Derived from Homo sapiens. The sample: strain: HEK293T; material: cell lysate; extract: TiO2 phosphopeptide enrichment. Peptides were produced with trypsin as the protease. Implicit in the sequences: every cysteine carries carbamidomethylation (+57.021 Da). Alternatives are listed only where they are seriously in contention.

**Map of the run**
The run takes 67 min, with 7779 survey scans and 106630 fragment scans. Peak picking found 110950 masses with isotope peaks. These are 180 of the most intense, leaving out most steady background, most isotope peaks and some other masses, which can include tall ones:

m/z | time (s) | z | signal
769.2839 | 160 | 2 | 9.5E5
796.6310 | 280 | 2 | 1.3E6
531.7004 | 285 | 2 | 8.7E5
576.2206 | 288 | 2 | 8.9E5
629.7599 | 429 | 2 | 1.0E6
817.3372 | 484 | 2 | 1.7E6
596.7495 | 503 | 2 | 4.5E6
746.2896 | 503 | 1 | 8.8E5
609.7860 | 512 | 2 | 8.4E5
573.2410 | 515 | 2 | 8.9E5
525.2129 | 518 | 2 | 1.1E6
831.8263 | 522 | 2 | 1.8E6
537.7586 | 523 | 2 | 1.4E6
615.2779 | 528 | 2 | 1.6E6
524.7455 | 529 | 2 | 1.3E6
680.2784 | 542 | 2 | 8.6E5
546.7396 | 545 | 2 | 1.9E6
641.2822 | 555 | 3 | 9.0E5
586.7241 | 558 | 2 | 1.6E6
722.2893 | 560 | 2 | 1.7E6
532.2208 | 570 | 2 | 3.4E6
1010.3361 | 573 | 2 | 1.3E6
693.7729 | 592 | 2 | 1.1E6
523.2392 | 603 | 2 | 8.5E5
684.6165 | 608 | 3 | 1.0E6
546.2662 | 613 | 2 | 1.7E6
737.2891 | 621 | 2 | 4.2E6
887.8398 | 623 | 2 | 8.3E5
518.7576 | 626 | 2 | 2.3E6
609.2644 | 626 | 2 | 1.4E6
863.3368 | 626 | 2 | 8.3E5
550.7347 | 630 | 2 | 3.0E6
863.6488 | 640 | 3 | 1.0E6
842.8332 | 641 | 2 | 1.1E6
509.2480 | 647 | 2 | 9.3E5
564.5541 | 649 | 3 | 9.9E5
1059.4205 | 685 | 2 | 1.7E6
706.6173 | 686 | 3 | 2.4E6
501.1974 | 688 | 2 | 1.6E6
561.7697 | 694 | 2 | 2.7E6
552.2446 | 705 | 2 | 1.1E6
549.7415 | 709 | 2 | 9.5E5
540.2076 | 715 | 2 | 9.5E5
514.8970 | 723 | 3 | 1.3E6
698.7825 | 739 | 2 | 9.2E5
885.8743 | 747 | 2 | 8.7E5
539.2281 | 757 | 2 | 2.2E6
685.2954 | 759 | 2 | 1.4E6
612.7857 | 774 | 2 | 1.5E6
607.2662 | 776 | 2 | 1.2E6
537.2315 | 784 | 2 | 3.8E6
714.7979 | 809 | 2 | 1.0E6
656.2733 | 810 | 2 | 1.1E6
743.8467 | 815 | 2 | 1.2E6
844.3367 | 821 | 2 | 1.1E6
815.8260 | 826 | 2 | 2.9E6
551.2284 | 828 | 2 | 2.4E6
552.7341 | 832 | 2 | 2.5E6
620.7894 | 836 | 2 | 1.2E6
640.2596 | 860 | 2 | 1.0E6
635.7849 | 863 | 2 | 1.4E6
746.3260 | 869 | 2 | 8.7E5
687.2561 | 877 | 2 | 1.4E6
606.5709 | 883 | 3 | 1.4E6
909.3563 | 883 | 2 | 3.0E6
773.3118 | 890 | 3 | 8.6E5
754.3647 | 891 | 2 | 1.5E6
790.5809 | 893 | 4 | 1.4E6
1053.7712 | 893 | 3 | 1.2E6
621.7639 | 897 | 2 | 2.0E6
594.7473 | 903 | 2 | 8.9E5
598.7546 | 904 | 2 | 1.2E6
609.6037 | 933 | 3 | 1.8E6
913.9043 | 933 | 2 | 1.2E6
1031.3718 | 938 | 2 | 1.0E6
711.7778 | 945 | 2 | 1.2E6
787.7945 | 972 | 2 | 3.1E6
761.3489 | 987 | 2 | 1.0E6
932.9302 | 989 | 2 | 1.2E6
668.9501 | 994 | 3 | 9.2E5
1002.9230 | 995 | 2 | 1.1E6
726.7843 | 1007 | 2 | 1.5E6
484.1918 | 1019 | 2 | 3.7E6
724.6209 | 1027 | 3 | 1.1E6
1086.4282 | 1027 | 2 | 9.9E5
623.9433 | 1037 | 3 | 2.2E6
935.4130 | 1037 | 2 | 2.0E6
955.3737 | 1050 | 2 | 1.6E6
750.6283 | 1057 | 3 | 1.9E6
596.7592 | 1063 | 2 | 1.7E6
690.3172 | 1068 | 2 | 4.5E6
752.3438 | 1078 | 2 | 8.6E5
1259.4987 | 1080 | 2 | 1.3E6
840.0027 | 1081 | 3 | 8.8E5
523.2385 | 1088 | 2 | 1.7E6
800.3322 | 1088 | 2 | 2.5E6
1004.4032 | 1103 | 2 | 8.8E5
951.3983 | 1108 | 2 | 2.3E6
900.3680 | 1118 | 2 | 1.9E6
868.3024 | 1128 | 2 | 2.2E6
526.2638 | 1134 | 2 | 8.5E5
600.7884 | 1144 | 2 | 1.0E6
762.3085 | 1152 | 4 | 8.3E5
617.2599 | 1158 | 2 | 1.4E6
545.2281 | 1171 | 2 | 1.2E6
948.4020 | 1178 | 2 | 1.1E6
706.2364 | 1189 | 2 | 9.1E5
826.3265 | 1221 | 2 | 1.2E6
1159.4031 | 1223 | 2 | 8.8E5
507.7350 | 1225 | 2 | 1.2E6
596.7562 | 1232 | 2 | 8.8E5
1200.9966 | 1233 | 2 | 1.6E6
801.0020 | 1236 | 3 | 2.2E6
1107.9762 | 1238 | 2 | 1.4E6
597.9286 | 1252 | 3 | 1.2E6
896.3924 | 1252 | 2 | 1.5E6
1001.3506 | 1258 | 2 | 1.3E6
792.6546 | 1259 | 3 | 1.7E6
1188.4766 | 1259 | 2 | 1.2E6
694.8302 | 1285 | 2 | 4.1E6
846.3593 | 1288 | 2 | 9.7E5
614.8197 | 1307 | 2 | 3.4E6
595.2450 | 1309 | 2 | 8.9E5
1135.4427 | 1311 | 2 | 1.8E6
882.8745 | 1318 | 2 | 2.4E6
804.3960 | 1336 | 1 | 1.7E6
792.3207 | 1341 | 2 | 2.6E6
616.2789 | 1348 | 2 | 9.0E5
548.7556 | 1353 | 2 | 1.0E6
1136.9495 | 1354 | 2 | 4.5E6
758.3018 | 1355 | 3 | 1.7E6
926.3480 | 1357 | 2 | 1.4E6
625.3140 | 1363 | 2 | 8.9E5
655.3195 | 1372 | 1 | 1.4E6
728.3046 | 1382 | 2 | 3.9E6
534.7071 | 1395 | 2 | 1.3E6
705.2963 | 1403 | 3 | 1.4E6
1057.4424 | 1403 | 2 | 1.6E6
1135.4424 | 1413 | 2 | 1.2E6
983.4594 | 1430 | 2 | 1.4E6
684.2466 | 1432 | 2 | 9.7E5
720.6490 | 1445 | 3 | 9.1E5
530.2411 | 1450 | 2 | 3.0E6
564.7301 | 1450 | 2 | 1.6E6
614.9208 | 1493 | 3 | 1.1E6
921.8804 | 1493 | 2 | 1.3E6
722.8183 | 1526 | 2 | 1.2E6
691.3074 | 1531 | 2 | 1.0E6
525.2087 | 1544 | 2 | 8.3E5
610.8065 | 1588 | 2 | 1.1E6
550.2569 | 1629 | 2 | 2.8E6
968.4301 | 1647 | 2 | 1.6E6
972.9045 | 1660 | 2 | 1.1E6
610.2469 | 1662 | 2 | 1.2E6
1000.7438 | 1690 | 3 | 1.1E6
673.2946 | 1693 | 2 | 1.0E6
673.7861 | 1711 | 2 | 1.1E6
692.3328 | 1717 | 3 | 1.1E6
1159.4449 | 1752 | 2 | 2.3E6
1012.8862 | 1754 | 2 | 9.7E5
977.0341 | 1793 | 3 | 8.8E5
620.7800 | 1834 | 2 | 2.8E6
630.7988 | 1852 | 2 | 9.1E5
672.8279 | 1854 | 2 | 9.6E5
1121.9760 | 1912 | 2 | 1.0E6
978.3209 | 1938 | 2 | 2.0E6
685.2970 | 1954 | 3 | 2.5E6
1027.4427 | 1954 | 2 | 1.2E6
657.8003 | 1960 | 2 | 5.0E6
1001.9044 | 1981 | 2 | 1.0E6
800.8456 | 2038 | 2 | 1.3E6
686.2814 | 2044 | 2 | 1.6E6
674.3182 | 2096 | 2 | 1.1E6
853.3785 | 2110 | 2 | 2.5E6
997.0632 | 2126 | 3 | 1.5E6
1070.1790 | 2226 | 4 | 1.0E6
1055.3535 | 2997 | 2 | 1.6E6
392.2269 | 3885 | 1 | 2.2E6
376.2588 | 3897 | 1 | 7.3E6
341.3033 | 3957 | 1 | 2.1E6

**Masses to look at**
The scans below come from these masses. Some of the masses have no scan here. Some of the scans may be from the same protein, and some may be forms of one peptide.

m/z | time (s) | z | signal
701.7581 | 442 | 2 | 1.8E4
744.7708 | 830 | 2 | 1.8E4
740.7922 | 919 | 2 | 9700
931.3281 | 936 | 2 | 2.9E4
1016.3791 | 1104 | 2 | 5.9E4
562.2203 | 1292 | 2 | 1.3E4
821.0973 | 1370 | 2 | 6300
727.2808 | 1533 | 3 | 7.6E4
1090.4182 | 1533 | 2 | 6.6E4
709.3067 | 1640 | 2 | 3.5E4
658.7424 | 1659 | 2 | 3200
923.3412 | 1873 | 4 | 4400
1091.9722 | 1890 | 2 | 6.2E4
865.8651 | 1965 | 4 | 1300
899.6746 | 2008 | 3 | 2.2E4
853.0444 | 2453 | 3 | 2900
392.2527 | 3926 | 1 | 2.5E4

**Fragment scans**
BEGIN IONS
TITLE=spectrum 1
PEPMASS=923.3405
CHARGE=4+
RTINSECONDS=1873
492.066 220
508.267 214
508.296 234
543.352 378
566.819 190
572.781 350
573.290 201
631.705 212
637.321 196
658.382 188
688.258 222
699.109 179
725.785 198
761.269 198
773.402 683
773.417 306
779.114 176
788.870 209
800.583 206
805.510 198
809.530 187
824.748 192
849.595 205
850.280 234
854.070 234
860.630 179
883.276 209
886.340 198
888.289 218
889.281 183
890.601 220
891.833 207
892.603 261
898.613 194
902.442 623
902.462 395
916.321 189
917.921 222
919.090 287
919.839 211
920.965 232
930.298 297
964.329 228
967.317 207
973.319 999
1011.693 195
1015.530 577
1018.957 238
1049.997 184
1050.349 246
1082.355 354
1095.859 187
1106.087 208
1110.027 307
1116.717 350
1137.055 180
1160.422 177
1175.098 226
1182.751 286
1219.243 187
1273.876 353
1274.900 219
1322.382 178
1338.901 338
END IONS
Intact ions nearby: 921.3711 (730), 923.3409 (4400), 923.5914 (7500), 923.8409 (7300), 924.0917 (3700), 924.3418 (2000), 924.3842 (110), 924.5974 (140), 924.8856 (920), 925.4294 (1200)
First choice: VDEEDS(ph)DEESHHDEMS(ph)EQEEELEDDPTVVK (confidence 35%); VDEEDSDEES(ph)HHDEMS(ph)EQEEELEDDPTVVK (confidence 25%); VDEEDS(ph)DEES(ph)HHDEMSEQEEELEDDPTVVK (confidence 25%)
Positional isomers that this scan does not fully resolve.
Source protein: Mitochondrial transcription rescue factor 1 (MTRES1, Q9P0P8)
Fragment ions (first sequence):
| m/z | ion |
|---|---|
| 973.319 | b23+++ |
| 773.402 | y7+ |
| 902.442 | y8+ |
| 1015.530 | y9+ |
| 543.352 | y5+ |
| 1082.355 | b26+++ |
| 1273.876 | b20++ |
| 572.781 | y10++ |
| 930.298 | b22+++ |
| 919.090 | precursor-NH3++++ |
| 892.603 | b21+++ |
| 508.267 | y9++ |
| 967.317 | b16-H3PO4++ |
| 849.595 | b20+++ |
| 637.321 | y11++ |
| 658.382 | y6+ |
| 1095.859 | b18-H3PO4++ |
| 1049.997 | b25+++ |

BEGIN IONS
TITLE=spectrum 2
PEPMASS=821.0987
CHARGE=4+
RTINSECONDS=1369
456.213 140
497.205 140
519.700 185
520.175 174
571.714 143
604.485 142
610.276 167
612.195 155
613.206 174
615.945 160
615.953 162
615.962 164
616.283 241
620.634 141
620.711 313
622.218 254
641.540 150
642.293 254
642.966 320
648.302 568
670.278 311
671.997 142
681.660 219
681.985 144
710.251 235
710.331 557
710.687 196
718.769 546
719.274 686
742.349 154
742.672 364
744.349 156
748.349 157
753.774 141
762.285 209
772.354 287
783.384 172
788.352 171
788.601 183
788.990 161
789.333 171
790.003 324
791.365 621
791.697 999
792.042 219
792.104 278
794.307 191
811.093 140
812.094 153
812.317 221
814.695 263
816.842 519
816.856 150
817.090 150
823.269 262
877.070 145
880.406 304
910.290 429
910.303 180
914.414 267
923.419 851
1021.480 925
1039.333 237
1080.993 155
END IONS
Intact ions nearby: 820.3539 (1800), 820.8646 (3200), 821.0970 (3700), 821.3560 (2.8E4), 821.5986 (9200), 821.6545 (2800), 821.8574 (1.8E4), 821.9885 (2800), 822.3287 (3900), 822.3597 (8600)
First choice: SPSPSSPAAVNHHSSSDISPVSNESTSS(ph)S(ph)PGK (confidence 30%); SPSPSSPAAVNHHSSSDISPVSNESTS(ph)SS(ph)PGK (confidence 20%); SPSPSSPAAVNHHSSSDISPVSNEST(ph)SSS(ph)PGK (confidence 10%); SPSPSSPAAVNHHSSSDISPVSNES(ph)TSSS(ph)PGK (confidence 10%); another sequence or form (confidence 30%)
Positional isomers that this scan does not fully resolve.
Source protein: Peroxisomal membrane protein PEX14 (PEX14, O75381), if the peptide is right
Fragment ions (first sequence):
| m/z | ion |
|---|---|
| 791.697 | b24+++ isotope |
| 1021.480 | b21++ |
| 923.419 | b19++ |
| 719.274 | y13++ isotope |
| 791.365 | b24+++ |
| 648.302 | b20+++ |
| 710.331 | b22+++ |
| 718.769 | y13++ |
| 816.842 | precursor-NH3++++ |
| 910.290 | y8+ |
| 620.711 | y11++ |
| 914.414 | b19-H2O++ |
| 823.269 | y7+ |
| 616.283 | b19+++ isotope |
| 1039.333 | y9+ |
| 710.251 | y13-NH3++ |
| 812.317 | y8-H3PO4+ |
| 762.285 | y14++ |
| 520.175 | y9++ |
| 615.953 | b19+++ |
| 748.349 | b23+++ |
| 612.195 | y11-NH3++ |
| 817.090 | precursor-NH3++++ isotope |
| 571.714 | y11-H3PO4++ |
| 753.774 | y14-NH3++ |
| 456.213 | b5+ |

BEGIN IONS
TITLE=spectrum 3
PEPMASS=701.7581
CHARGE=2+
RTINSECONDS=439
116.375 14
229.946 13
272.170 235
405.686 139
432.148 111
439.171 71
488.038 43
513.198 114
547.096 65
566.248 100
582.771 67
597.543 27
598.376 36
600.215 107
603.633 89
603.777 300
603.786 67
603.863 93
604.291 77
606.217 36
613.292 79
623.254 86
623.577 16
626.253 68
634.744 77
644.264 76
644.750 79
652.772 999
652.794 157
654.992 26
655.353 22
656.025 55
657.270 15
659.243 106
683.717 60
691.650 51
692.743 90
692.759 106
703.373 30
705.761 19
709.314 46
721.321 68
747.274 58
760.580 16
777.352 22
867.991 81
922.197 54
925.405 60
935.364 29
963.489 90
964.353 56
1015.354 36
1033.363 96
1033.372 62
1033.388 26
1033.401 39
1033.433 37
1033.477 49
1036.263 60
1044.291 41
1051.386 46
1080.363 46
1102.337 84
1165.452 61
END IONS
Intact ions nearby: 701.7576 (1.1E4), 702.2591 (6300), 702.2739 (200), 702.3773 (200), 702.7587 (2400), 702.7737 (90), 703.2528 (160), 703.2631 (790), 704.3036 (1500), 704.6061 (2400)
First choice: S(ph)RGSPRY(ph)S(ph)PR (confidence 35%); S(ph)RGS(ph)PRYS(ph)PR (confidence 30%); SRGS(ph)PRY(ph)S(ph)PR (confidence 25%); another sequence or form (confidence 10%)
Positional isomers that this scan does not fully resolve.
Source protein: Serine/arginine-rich splicing factor 1 (SRSF1, Q07955)
Fragment ions (first sequence):
| m/z | ion |
|---|---|
| 652.772 | precursor-H3PO4++ |
| 272.170 | y2+ |
| 692.759 | precursor-H2O++ |
| 1033.363 | b8-H3PO4+ |
| 439.171 | y3+ |
| 721.321 | b6+ |
| 964.353 | b7+ |
| 935.364 | y6+ |

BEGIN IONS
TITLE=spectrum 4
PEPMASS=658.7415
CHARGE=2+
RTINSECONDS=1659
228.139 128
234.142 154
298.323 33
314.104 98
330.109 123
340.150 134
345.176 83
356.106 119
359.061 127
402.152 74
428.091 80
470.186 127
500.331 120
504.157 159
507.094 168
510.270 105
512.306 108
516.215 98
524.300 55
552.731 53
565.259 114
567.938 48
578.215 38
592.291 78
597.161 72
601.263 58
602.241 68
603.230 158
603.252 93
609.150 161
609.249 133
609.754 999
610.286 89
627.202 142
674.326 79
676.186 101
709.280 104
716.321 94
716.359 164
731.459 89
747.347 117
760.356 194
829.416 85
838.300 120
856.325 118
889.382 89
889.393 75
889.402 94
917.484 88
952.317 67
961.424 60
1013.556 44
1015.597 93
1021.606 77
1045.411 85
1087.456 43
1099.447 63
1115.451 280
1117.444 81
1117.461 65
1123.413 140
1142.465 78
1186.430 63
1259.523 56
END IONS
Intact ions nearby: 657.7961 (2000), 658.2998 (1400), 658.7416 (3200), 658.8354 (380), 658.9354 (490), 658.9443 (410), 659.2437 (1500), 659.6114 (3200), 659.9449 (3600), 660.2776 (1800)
First choice: MS(ph)EESYFESK (confidence 99%)
Source protein: Isoform ZAKbeta of Mitogen-activated protein kinase kinase kinase 20 (MAP3K20, Q9NYL2-2)
Fragment ions:
| m/z | ion |
|---|---|
| 609.754 | precursor-H3PO4++ |
| 760.356 | y6+ |
| 234.142 | y2+ |
| 330.109 | b3-H3PO4+ |
| 856.325 | b7-H3PO4+ |
| 345.176 | y3-H2O+ |
| 428.091 | b3+ |
| 889.393 | y7+ |
| 1087.456 | y9-H3PO4+ |

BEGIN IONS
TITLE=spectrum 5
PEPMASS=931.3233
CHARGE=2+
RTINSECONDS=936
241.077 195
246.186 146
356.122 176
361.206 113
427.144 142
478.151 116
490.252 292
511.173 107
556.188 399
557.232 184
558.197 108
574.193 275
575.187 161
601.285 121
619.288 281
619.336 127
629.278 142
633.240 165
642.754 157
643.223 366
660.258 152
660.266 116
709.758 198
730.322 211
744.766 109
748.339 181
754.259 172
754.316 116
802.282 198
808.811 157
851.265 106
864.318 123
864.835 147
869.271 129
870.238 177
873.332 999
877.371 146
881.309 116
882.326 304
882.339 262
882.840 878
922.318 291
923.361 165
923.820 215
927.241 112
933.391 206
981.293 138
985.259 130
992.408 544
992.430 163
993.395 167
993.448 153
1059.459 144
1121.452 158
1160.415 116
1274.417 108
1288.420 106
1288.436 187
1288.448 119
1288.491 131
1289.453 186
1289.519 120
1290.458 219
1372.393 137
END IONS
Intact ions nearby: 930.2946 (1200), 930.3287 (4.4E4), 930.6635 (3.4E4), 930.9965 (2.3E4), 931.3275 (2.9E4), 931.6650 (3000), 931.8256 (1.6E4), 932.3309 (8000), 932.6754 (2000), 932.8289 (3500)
First choice: EEDAES(ph)EDEEEEDVK (confidence 99%)
Source protein: Nucleophosmin (NPM1, P06748)
Fragment ions:
| m/z | ion |
|---|---|
| 992.408 | y8+ |
| 556.188 | b5-H2O+ |
| 643.223 | b6-H3PO4+ |
| 490.252 | y4+ |
| 922.318 | precursor-H2O++ |
| 619.288 | y5+ |
| 574.193 | b5+ |
| 882.339 | precursor-H3PO4++ |
| 1290.458 | y10+ 2nd isotope |
| 730.322 | y6-H2O+ |
| 802.282 | y13++ |
| 1289.453 | y10+ isotope |
| 748.339 | y6+ |
| 870.238 | b7+ |
| 1121.452 | y9+ |
| 660.258 | y11-H3PO4++ |
| 246.186 | y2+ |
| 877.371 | y7+ |
| 427.144 | b4-H2O+ |
| 1372.393 | b11+ |
| 985.259 | b8+ |
| 601.285 | y5-H2O+ |
| 1288.448 | y10+ |
| 361.206 | y3+ |
| 744.766 | y12++ |
| 1274.417 | b11-H3PO4+ |

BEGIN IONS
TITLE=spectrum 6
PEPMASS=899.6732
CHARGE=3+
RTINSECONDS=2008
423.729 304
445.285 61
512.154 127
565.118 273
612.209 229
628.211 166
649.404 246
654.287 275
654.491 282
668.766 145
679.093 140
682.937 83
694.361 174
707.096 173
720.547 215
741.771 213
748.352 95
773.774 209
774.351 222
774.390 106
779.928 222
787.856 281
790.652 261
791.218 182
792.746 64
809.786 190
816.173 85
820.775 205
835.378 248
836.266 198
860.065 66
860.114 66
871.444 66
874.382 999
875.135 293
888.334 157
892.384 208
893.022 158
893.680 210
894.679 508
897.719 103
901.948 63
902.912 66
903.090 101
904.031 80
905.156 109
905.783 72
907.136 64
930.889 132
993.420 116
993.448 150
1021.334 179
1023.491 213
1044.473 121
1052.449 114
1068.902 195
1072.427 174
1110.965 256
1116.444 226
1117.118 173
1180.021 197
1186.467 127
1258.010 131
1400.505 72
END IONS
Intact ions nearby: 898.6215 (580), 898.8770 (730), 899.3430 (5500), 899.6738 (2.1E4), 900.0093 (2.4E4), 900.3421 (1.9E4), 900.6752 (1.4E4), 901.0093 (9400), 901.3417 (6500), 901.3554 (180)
First choice: no reliable match

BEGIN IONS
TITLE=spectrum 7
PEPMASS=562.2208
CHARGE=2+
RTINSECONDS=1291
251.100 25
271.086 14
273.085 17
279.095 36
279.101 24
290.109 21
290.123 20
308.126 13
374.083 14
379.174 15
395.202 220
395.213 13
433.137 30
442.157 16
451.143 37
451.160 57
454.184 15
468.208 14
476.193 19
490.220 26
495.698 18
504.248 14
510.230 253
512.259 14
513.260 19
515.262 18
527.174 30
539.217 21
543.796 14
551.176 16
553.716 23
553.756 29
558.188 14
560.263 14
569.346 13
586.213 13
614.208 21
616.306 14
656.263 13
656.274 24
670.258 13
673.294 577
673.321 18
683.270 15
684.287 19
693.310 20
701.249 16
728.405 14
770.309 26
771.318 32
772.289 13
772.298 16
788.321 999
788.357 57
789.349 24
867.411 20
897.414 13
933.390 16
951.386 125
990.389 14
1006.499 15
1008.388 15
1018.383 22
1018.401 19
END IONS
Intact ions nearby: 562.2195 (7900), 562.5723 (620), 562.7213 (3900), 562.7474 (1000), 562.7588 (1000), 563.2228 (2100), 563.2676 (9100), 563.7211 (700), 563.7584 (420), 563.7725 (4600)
First choice: DGYDYDGYR (confidence 99%)
Source protein: Serine/arginine-rich splicing factor 1 (SRSF1, Q07955)
Fragment ions:
| m/z | ion |
|---|---|
| 788.321 | y6+ |
| 673.294 | y5+ |
| 510.230 | y4+ |
| 395.202 | y3+ |
| 951.386 | y7+ |
| 451.143 | b4+ |
| 279.095 | int YD |
| 433.137 | b4-H2O+ |
| 770.309 | y6-H2O+ |
| 251.100 | int YD-CO |
| 553.716 | precursor-NH3++ |
| 614.208 | b5+ |
| 476.193 | y7++ |
| 495.698 | y8-H2O++ |
| 442.157 | int YDY |
| 1008.388 | y8+ |
| 990.389 | y8-H2O+ |
| 586.213 | a5+ |
| 308.126 | a3+ |
| 656.263 | y5-NH3+ |

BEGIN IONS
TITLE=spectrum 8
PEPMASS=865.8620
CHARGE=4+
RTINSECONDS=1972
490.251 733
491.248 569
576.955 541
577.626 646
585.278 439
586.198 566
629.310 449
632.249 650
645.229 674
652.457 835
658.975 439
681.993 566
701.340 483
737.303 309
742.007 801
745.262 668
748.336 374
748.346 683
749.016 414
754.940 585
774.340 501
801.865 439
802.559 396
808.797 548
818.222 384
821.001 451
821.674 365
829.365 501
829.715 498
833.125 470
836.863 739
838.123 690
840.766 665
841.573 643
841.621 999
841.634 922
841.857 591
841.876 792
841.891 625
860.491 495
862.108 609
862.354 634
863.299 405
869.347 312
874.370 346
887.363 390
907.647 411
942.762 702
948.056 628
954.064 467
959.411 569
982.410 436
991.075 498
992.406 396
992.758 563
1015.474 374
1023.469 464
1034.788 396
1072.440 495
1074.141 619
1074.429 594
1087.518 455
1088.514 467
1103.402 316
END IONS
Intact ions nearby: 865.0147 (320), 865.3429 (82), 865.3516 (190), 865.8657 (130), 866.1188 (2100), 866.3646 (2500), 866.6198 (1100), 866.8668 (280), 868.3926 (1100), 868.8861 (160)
First choice: CGSGPVHIS(ph)GQHLVAVEEDAESEDEEEEDVK (confidence 35%); CGS(ph)GPVHISGQHLVAVEEDAESEDEEEEDVK (confidence 20%); CGSGPVHISGQHLVAVEEDAES(ph)EDEEEEDVK (confidence 5%); another sequence or form (confidence 40%)
Positional isomers that this scan does not fully resolve.
Source protein: Nucleophosmin (NPM1, P06748), if the peptide is right
Fragment ions (first sequence):
| m/z | ion |
|---|---|
| 490.251 | y4+ |
| 948.056 | b26+++ |
| 829.365 | y22+++ |
| 991.075 | b27+++ |
| 992.406 | y8+ |
| 748.336 | y6+ |

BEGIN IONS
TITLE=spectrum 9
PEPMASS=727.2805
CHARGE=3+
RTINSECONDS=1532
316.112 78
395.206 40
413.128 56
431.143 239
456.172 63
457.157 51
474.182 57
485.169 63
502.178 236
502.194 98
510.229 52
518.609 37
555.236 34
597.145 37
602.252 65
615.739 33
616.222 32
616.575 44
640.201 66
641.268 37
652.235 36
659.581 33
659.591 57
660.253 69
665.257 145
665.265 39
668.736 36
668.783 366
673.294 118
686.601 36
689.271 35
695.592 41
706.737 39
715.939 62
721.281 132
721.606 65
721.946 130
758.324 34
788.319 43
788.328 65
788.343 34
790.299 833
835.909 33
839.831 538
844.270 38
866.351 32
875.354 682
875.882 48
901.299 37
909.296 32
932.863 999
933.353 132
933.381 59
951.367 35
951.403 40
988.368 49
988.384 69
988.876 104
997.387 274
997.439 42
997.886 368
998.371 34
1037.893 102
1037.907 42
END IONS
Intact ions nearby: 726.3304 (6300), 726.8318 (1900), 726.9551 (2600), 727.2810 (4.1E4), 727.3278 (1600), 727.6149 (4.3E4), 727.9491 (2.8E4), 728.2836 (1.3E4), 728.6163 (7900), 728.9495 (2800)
Against scan 7, this peptide measures about 1056.39 Da heavier. The peaks in common include that scan's y3+, y4+, y5+ and y6+.
First choice: DAEDAVY(ph)GRDGYDYDGYR (confidence 95%)
Source protein: Serine/arginine-rich splicing factor 1 (SRSF1, Q07955)
Fragment ions:
| m/z | ion |
|---|---|
| 932.863 | y15++ |
| 790.299 | y12++ |
| 875.354 | y14++ |
| 839.831 | y13++ |
| 997.886 | y16++ isotope |
| 668.783 | y11++ |
| 997.387 | y16++ |
| 431.143 | b4+ |
| 502.178 | b5+ |
| 665.257 | y16+++ |
| 721.281 | precursor-H2O+++ |
| 721.946 | precursor-NH3+++ isotope |
| 673.294 | y5+ |
| 988.876 | y16-NH3++ |
| 316.112 | b3+ |
| 988.384 | y16-H2O++ |
| 721.606 | precursor-NH3+++ |
| 933.381 | y7-H2O+ |
| 474.182 | a5+ |
| 413.128 | b4-H2O+ |
| 510.229 | y4+ |
| 457.157 | int Y(ph)GR |
| 788.319 | y6+ |
| 395.206 | y3+ |
| 844.270 | b7+ |
| 901.299 | b8+ |
| 866.351 | y14-H2O++ |

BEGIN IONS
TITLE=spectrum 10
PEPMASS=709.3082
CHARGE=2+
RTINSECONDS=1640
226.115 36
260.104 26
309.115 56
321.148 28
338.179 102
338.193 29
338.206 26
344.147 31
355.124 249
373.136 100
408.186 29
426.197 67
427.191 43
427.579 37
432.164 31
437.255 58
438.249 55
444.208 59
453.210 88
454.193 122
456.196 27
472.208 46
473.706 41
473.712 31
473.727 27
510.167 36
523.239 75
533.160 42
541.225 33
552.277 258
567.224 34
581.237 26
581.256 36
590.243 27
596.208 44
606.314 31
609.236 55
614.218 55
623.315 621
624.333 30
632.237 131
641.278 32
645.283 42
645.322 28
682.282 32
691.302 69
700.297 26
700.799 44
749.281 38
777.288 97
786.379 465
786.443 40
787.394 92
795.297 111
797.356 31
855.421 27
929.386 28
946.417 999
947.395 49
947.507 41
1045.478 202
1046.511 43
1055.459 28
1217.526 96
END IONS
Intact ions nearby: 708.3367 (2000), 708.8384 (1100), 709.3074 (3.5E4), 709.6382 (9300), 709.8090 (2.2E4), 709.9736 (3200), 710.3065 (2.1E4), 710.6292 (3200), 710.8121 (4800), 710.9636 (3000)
First choice: EAGDVCYADVYR (confidence 99%)
Source protein: Serine/arginine-rich splicing factor 1 (SRSF1, Q07955)
Fragment ions:
| m/z | ion |
|---|---|
| 946.417 | y7+ |
| 623.315 | y5+ |
| 786.379 | y6+ |
| 552.277 | y4+ |
| 355.124 | b4-H2O+ |
| 1045.478 | y8+ |
| 632.237 | b6+ |
| 454.193 | b5-H2O+ |
| 795.297 | b7+ |
| 338.179 | y2+ |
| 373.136 | b4+ |
| 777.288 | b7-H2O+ |
| 1217.526 | y10+ |
| 523.239 | y8++ |
| 444.208 | a5+ |
| 437.255 | y3+ |
| 614.218 | b6-H2O+ |
| 472.208 | b5+ |
| 700.799 | precursor-NH3++ |
| 473.706 | y7++ |
| 510.167 | int CYAD |
| 929.386 | y7-NH3+ |
| 700.297 | precursor-H2O++ |
| 260.104 | int VC |

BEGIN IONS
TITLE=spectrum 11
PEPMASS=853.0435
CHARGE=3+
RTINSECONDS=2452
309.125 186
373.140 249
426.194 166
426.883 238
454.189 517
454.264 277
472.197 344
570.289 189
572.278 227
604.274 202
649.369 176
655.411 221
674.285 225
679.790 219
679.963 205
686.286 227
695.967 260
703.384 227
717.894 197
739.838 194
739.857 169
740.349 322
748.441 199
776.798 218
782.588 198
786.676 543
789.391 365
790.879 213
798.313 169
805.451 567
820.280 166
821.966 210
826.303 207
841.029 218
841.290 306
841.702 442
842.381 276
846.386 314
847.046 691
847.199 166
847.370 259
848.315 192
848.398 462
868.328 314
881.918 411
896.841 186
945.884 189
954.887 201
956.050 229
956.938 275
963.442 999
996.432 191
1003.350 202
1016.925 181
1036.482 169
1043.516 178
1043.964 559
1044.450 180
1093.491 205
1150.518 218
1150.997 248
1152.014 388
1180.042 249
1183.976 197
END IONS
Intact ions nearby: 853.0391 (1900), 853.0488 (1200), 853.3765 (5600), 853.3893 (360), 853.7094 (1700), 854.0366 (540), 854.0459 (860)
First choice: EAGDVCYADVY(ph)RDGTGVVEFVR (confidence 90%)
Source protein: Serine/arginine-rich splicing factor 1 (SRSF1, Q07955)
Fragment ions:
| m/z | ion |
|---|---|
| 963.442 | y16++ |
| 847.046 | precursor-H2O+++ |
| 805.451 | y7+ |
| 454.189 | b5-H2O+ |
| 881.918 | y15++ |
| 472.197 | b5+ |
| 846.386 | y14++ |
| 868.328 | b15-NH3++ |
| 847.370 | precursor-NH3+++ |
| 373.140 | b4+ |
| 1150.518 | y19++ |
| 826.303 | b14++ |
| 954.887 | b17++ |
| 748.441 | y6+ |
| 848.315 | b8-H2O+ |
| 945.884 | b17-H2O++ |
| 896.841 | b16-NH3++ |
| 649.369 | y5+ |

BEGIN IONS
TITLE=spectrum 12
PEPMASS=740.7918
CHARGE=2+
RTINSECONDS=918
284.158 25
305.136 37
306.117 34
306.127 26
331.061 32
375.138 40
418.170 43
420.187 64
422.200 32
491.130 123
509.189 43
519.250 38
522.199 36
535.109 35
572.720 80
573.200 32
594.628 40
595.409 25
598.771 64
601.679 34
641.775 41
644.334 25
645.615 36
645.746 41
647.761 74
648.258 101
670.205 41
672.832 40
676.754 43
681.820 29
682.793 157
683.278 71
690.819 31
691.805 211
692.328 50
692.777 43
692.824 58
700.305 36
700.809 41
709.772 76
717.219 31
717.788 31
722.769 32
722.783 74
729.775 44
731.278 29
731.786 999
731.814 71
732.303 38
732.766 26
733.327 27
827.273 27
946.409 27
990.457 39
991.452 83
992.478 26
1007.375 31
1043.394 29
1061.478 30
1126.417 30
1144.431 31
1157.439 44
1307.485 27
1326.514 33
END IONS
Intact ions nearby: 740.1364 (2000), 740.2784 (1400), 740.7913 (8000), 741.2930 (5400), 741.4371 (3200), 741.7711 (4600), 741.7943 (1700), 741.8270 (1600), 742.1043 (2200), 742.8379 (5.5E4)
First choice: EGHS(ph)PEGSTVTYH (confidence 99%)
Source protein: Peroxisomal membrane protein PEX14 (PEX14, O75381)
Fragment ions:
| m/z | ion |
|---|---|
| 731.786 | precursor-H2O++ |
| 691.805 | precursor-H3PO4++ |
| 491.130 | b4+ |
| 648.258 | y11++ isotope |
| 572.720 | b11-H2O++ |
| 647.761 | y11++ |
| 420.187 | y3+ |
| 598.771 | y11-H3PO4++ |
| 1157.439 | y10+ |
| 990.457 | y9+ |
| 519.250 | y4+ |
| 522.199 | b10-H2O++ |
| 306.117 | b3-H2O+ |
| 1144.431 | b11-H2O+ |
| 717.219 | b6+ |
| 1043.394 | b10-H2O+ |
| 1307.485 | b12-H2O+ |

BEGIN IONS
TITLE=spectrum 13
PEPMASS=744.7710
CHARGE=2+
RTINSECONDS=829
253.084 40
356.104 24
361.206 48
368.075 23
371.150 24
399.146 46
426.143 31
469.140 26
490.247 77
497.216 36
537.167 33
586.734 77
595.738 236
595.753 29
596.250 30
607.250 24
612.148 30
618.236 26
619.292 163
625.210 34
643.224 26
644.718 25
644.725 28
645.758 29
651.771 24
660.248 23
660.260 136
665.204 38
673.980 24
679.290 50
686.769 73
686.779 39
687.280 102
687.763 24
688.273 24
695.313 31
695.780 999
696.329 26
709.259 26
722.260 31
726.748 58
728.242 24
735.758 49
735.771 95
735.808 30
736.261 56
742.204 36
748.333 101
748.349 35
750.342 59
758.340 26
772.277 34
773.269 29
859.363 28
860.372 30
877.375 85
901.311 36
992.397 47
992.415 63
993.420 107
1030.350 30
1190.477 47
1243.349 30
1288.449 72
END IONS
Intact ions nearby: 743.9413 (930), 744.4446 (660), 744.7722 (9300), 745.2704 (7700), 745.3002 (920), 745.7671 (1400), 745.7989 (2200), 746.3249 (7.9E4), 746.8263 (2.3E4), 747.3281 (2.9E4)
Relative to scan 5, the neutral mass is about 373.10 Da lighter. The peaks in common include scan 5's y3+, y4+, y5+, y6+, y7+, y8+ and y10+. Moved by the same mass: scan 5's b8+ to 612.148 (b5+ here).
First choice: AES(ph)EDEEEEDVK (confidence 99%)
Source protein: Nucleophosmin (NPM1, P06748)
Fragment ions:
| m/z | ion |
|---|---|
| 695.780 | precursor-H3PO4++ |
| 595.738 | y10-H3PO4++ |
| 619.292 | y5+ |
| 660.260 | y11-H3PO4++ |
| 748.333 | y6+ |
| 877.375 | y7+ |
| 490.247 | y4+ |
| 1288.449 | y10+ |
| 736.261 | precursor-NH3++ |
| 735.758 | precursor-H2O++ |
| 361.206 | y3+ |
| 992.397 | y8+ |
| 1190.477 | y10-H3PO4+ |
| 399.146 | b4-H3PO4+ |
| 901.311 | b8-H3PO4+ |
| 1243.349 | b10+ |
| 612.148 | b5+ |
| 1030.350 | b9-H3PO4+ |
| 860.372 | y7-H2O+ isotope |
| 644.725 | y10++ |
| 859.363 | y7-H2O+ |
| 709.259 | y11++ |
| 643.224 | b6-H3PO4+ |

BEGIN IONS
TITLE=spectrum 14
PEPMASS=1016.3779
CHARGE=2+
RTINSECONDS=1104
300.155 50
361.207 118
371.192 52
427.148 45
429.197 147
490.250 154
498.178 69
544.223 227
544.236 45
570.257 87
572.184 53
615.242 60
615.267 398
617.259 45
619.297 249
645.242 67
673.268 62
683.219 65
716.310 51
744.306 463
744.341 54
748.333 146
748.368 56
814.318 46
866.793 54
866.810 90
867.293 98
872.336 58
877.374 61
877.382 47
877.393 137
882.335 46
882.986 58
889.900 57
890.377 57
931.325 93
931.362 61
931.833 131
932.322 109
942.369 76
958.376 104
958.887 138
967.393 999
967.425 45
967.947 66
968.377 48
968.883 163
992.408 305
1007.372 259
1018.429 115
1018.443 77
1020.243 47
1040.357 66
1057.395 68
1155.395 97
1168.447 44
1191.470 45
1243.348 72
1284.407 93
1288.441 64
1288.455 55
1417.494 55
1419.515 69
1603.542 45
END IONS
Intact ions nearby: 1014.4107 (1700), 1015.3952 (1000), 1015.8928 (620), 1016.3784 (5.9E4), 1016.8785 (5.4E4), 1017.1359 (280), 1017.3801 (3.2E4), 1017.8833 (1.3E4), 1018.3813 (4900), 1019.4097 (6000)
Compared with scan 5, this peptide measures about 170.11 Da heavier. Recurring here: that scan's y3+, y4+, y5+, y6+, y7+, y8+ and y10+. Moved by the same mass: that scan's b5+ to 744.306 (b7+ here), b7+ to 1040.357 (b9+ here).
First choice: AVEEDAES(ph)EDEEEEDVK (confidence 99%)
Source protein: Nucleophosmin (NPM1, P06748)
Fragment ions:
| m/z | ion |
|---|---|
| 967.393 | precursor-H3PO4++ |
| 744.306 | b7+ |
| 615.267 | b6+ |
| 992.408 | y8+ |
| 1007.372 | precursor-H2O++ |
| 619.297 | y5+ |
| 544.223 | b5+ |
| 490.250 | y4+ |
| 429.197 | b4+ |
| 748.333 | y6+ |
| 931.833 | y15++ isotope |
| 361.207 | y3+ |
| 867.293 | y14++ isotope |
| 1155.395 | b10+ |
| 931.325 | y15++ |
| 1284.407 | b11+ |
| 942.369 | b9-H3PO4+ |
| 1057.395 | b10-H3PO4+ |
| 1040.357 | b9+ |
| 1288.441 | y10+ |
| 1417.494 | y11+ |
| 866.793 | y14++ |
| 716.310 | a7+ |
| 300.155 | b3+ |
| 877.382 | y7+ |
| 882.335 | y15-H3PO4++ |
| 1603.542 | y13+ |

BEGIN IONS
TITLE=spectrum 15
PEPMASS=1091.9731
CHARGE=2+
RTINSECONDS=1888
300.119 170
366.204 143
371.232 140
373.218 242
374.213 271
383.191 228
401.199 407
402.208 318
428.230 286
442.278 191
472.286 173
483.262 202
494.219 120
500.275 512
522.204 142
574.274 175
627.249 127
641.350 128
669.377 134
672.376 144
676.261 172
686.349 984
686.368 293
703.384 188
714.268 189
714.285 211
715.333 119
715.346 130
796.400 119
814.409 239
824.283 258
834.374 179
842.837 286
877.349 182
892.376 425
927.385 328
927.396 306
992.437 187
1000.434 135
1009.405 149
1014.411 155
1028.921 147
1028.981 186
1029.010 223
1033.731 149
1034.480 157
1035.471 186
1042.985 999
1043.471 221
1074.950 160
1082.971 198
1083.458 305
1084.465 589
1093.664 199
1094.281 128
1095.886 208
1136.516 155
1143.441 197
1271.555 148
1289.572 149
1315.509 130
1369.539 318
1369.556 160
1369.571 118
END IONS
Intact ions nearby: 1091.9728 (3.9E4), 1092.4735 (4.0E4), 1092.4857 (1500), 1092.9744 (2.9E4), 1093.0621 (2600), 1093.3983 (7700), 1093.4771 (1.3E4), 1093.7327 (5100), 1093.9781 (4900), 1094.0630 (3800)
First choice: LSEAVWQPEEHYSSS(ph)PEK (confidence 50%); LSEAVWQPEEHYSS(ph)SPEK (confidence 25%); LSEAVWQPEEHYS(ph)SSPEK (confidence 20%)
Positional isomers that this scan does not fully resolve.
Source protein: DmX-like protein 1 (DMXL1, Q9Y485)
Fragment ions (first sequence):
| m/z | ion |
|---|---|
| 1042.985 | precursor-H3PO4++ |
| 686.349 | b6+ |
| 500.275 | b5+ |
| 401.199 | b4+ |
| 927.385 | y15++ |
| 1369.539 | y11+ |
| 1083.458 | precursor-NH3++ |
| 814.409 | b7+ |
| 383.191 | b4-H2O+ |
| 1082.971 | precursor-H2O++ |
| 1143.441 | y9+ |
| 714.268 | y6+ |
| 877.349 | y7+ |
| 676.261 | y11-H2O++ |
| 1014.411 | y8+ |
| 1289.572 | b11-NH3+ |
| 1271.555 | y11-H3PO4+ |
| 522.204 | y4-H2O+ |
| 627.249 | y5+ |
| 796.400 | b7-H2O+ |

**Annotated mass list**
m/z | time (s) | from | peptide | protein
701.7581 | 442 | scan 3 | S(ph)RGSPRY(ph)S(ph)PR (site uncertain) | SRSF1
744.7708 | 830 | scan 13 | AES(ph)EDEEEEDVK | NPM1
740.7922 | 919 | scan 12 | EGHS(ph)PEGSTVTYH | PEX14
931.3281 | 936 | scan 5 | EEDAES(ph)EDEEEEDVK | NPM1
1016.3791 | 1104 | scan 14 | AVEEDAES(ph)EDEEEEDVK | NPM1
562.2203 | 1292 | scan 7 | DGYDYDGYR | SRSF1
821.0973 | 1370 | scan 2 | SPSPSSPAAVNHHSSSDISPVSNESTSS(ph)S(ph)PGK (only a guess) | PEX14, if the peptide is right
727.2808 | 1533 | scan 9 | DAEDAVY(ph)GRDGYDYDGYR | SRSF1
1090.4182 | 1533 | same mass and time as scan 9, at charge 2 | DAEDAVY(ph)GRDGYDYDGYR | SRSF1
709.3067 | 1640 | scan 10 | EAGDVCYADVYR | SRSF1
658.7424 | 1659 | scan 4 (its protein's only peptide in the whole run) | MS(ph)EESYFESK | MAP3K20 (rests on one peptide)
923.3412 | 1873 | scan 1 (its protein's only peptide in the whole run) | VDEEDS(ph)DEESHHDEMS(ph)EQEEELEDDPTVVK (site uncertain) | MTRES1 (rests on one peptide)
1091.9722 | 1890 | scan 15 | LSEAVWQPEEHYSSS(ph)PEK (site uncertain) | DMXL1
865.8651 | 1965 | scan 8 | CGSGPVHIS(ph)GQHLVAVEEDAESEDEEEEDVK (only a guess) | NPM1, if the peptide is right
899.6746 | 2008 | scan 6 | not assigned | -
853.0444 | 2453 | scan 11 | EAGDVCYADVY(ph)RDGTGVVEFVR | SRSF1
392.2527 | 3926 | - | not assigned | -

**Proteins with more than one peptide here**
- Scans 3, 7, 9, 10 and 11: 5 peptides of Serine/arginine-rich splicing factor 1 (SRSF1, Q07955). These scans cover residues 66-83, 143-164 and 231-240 of its 248 residues.
- Scans 5, 13 and 14: 3 peptides of Nucleophosmin (NPM1, P06748). These scans cover residues 118-134 of its 294 residues. Scan 8 may belong here too.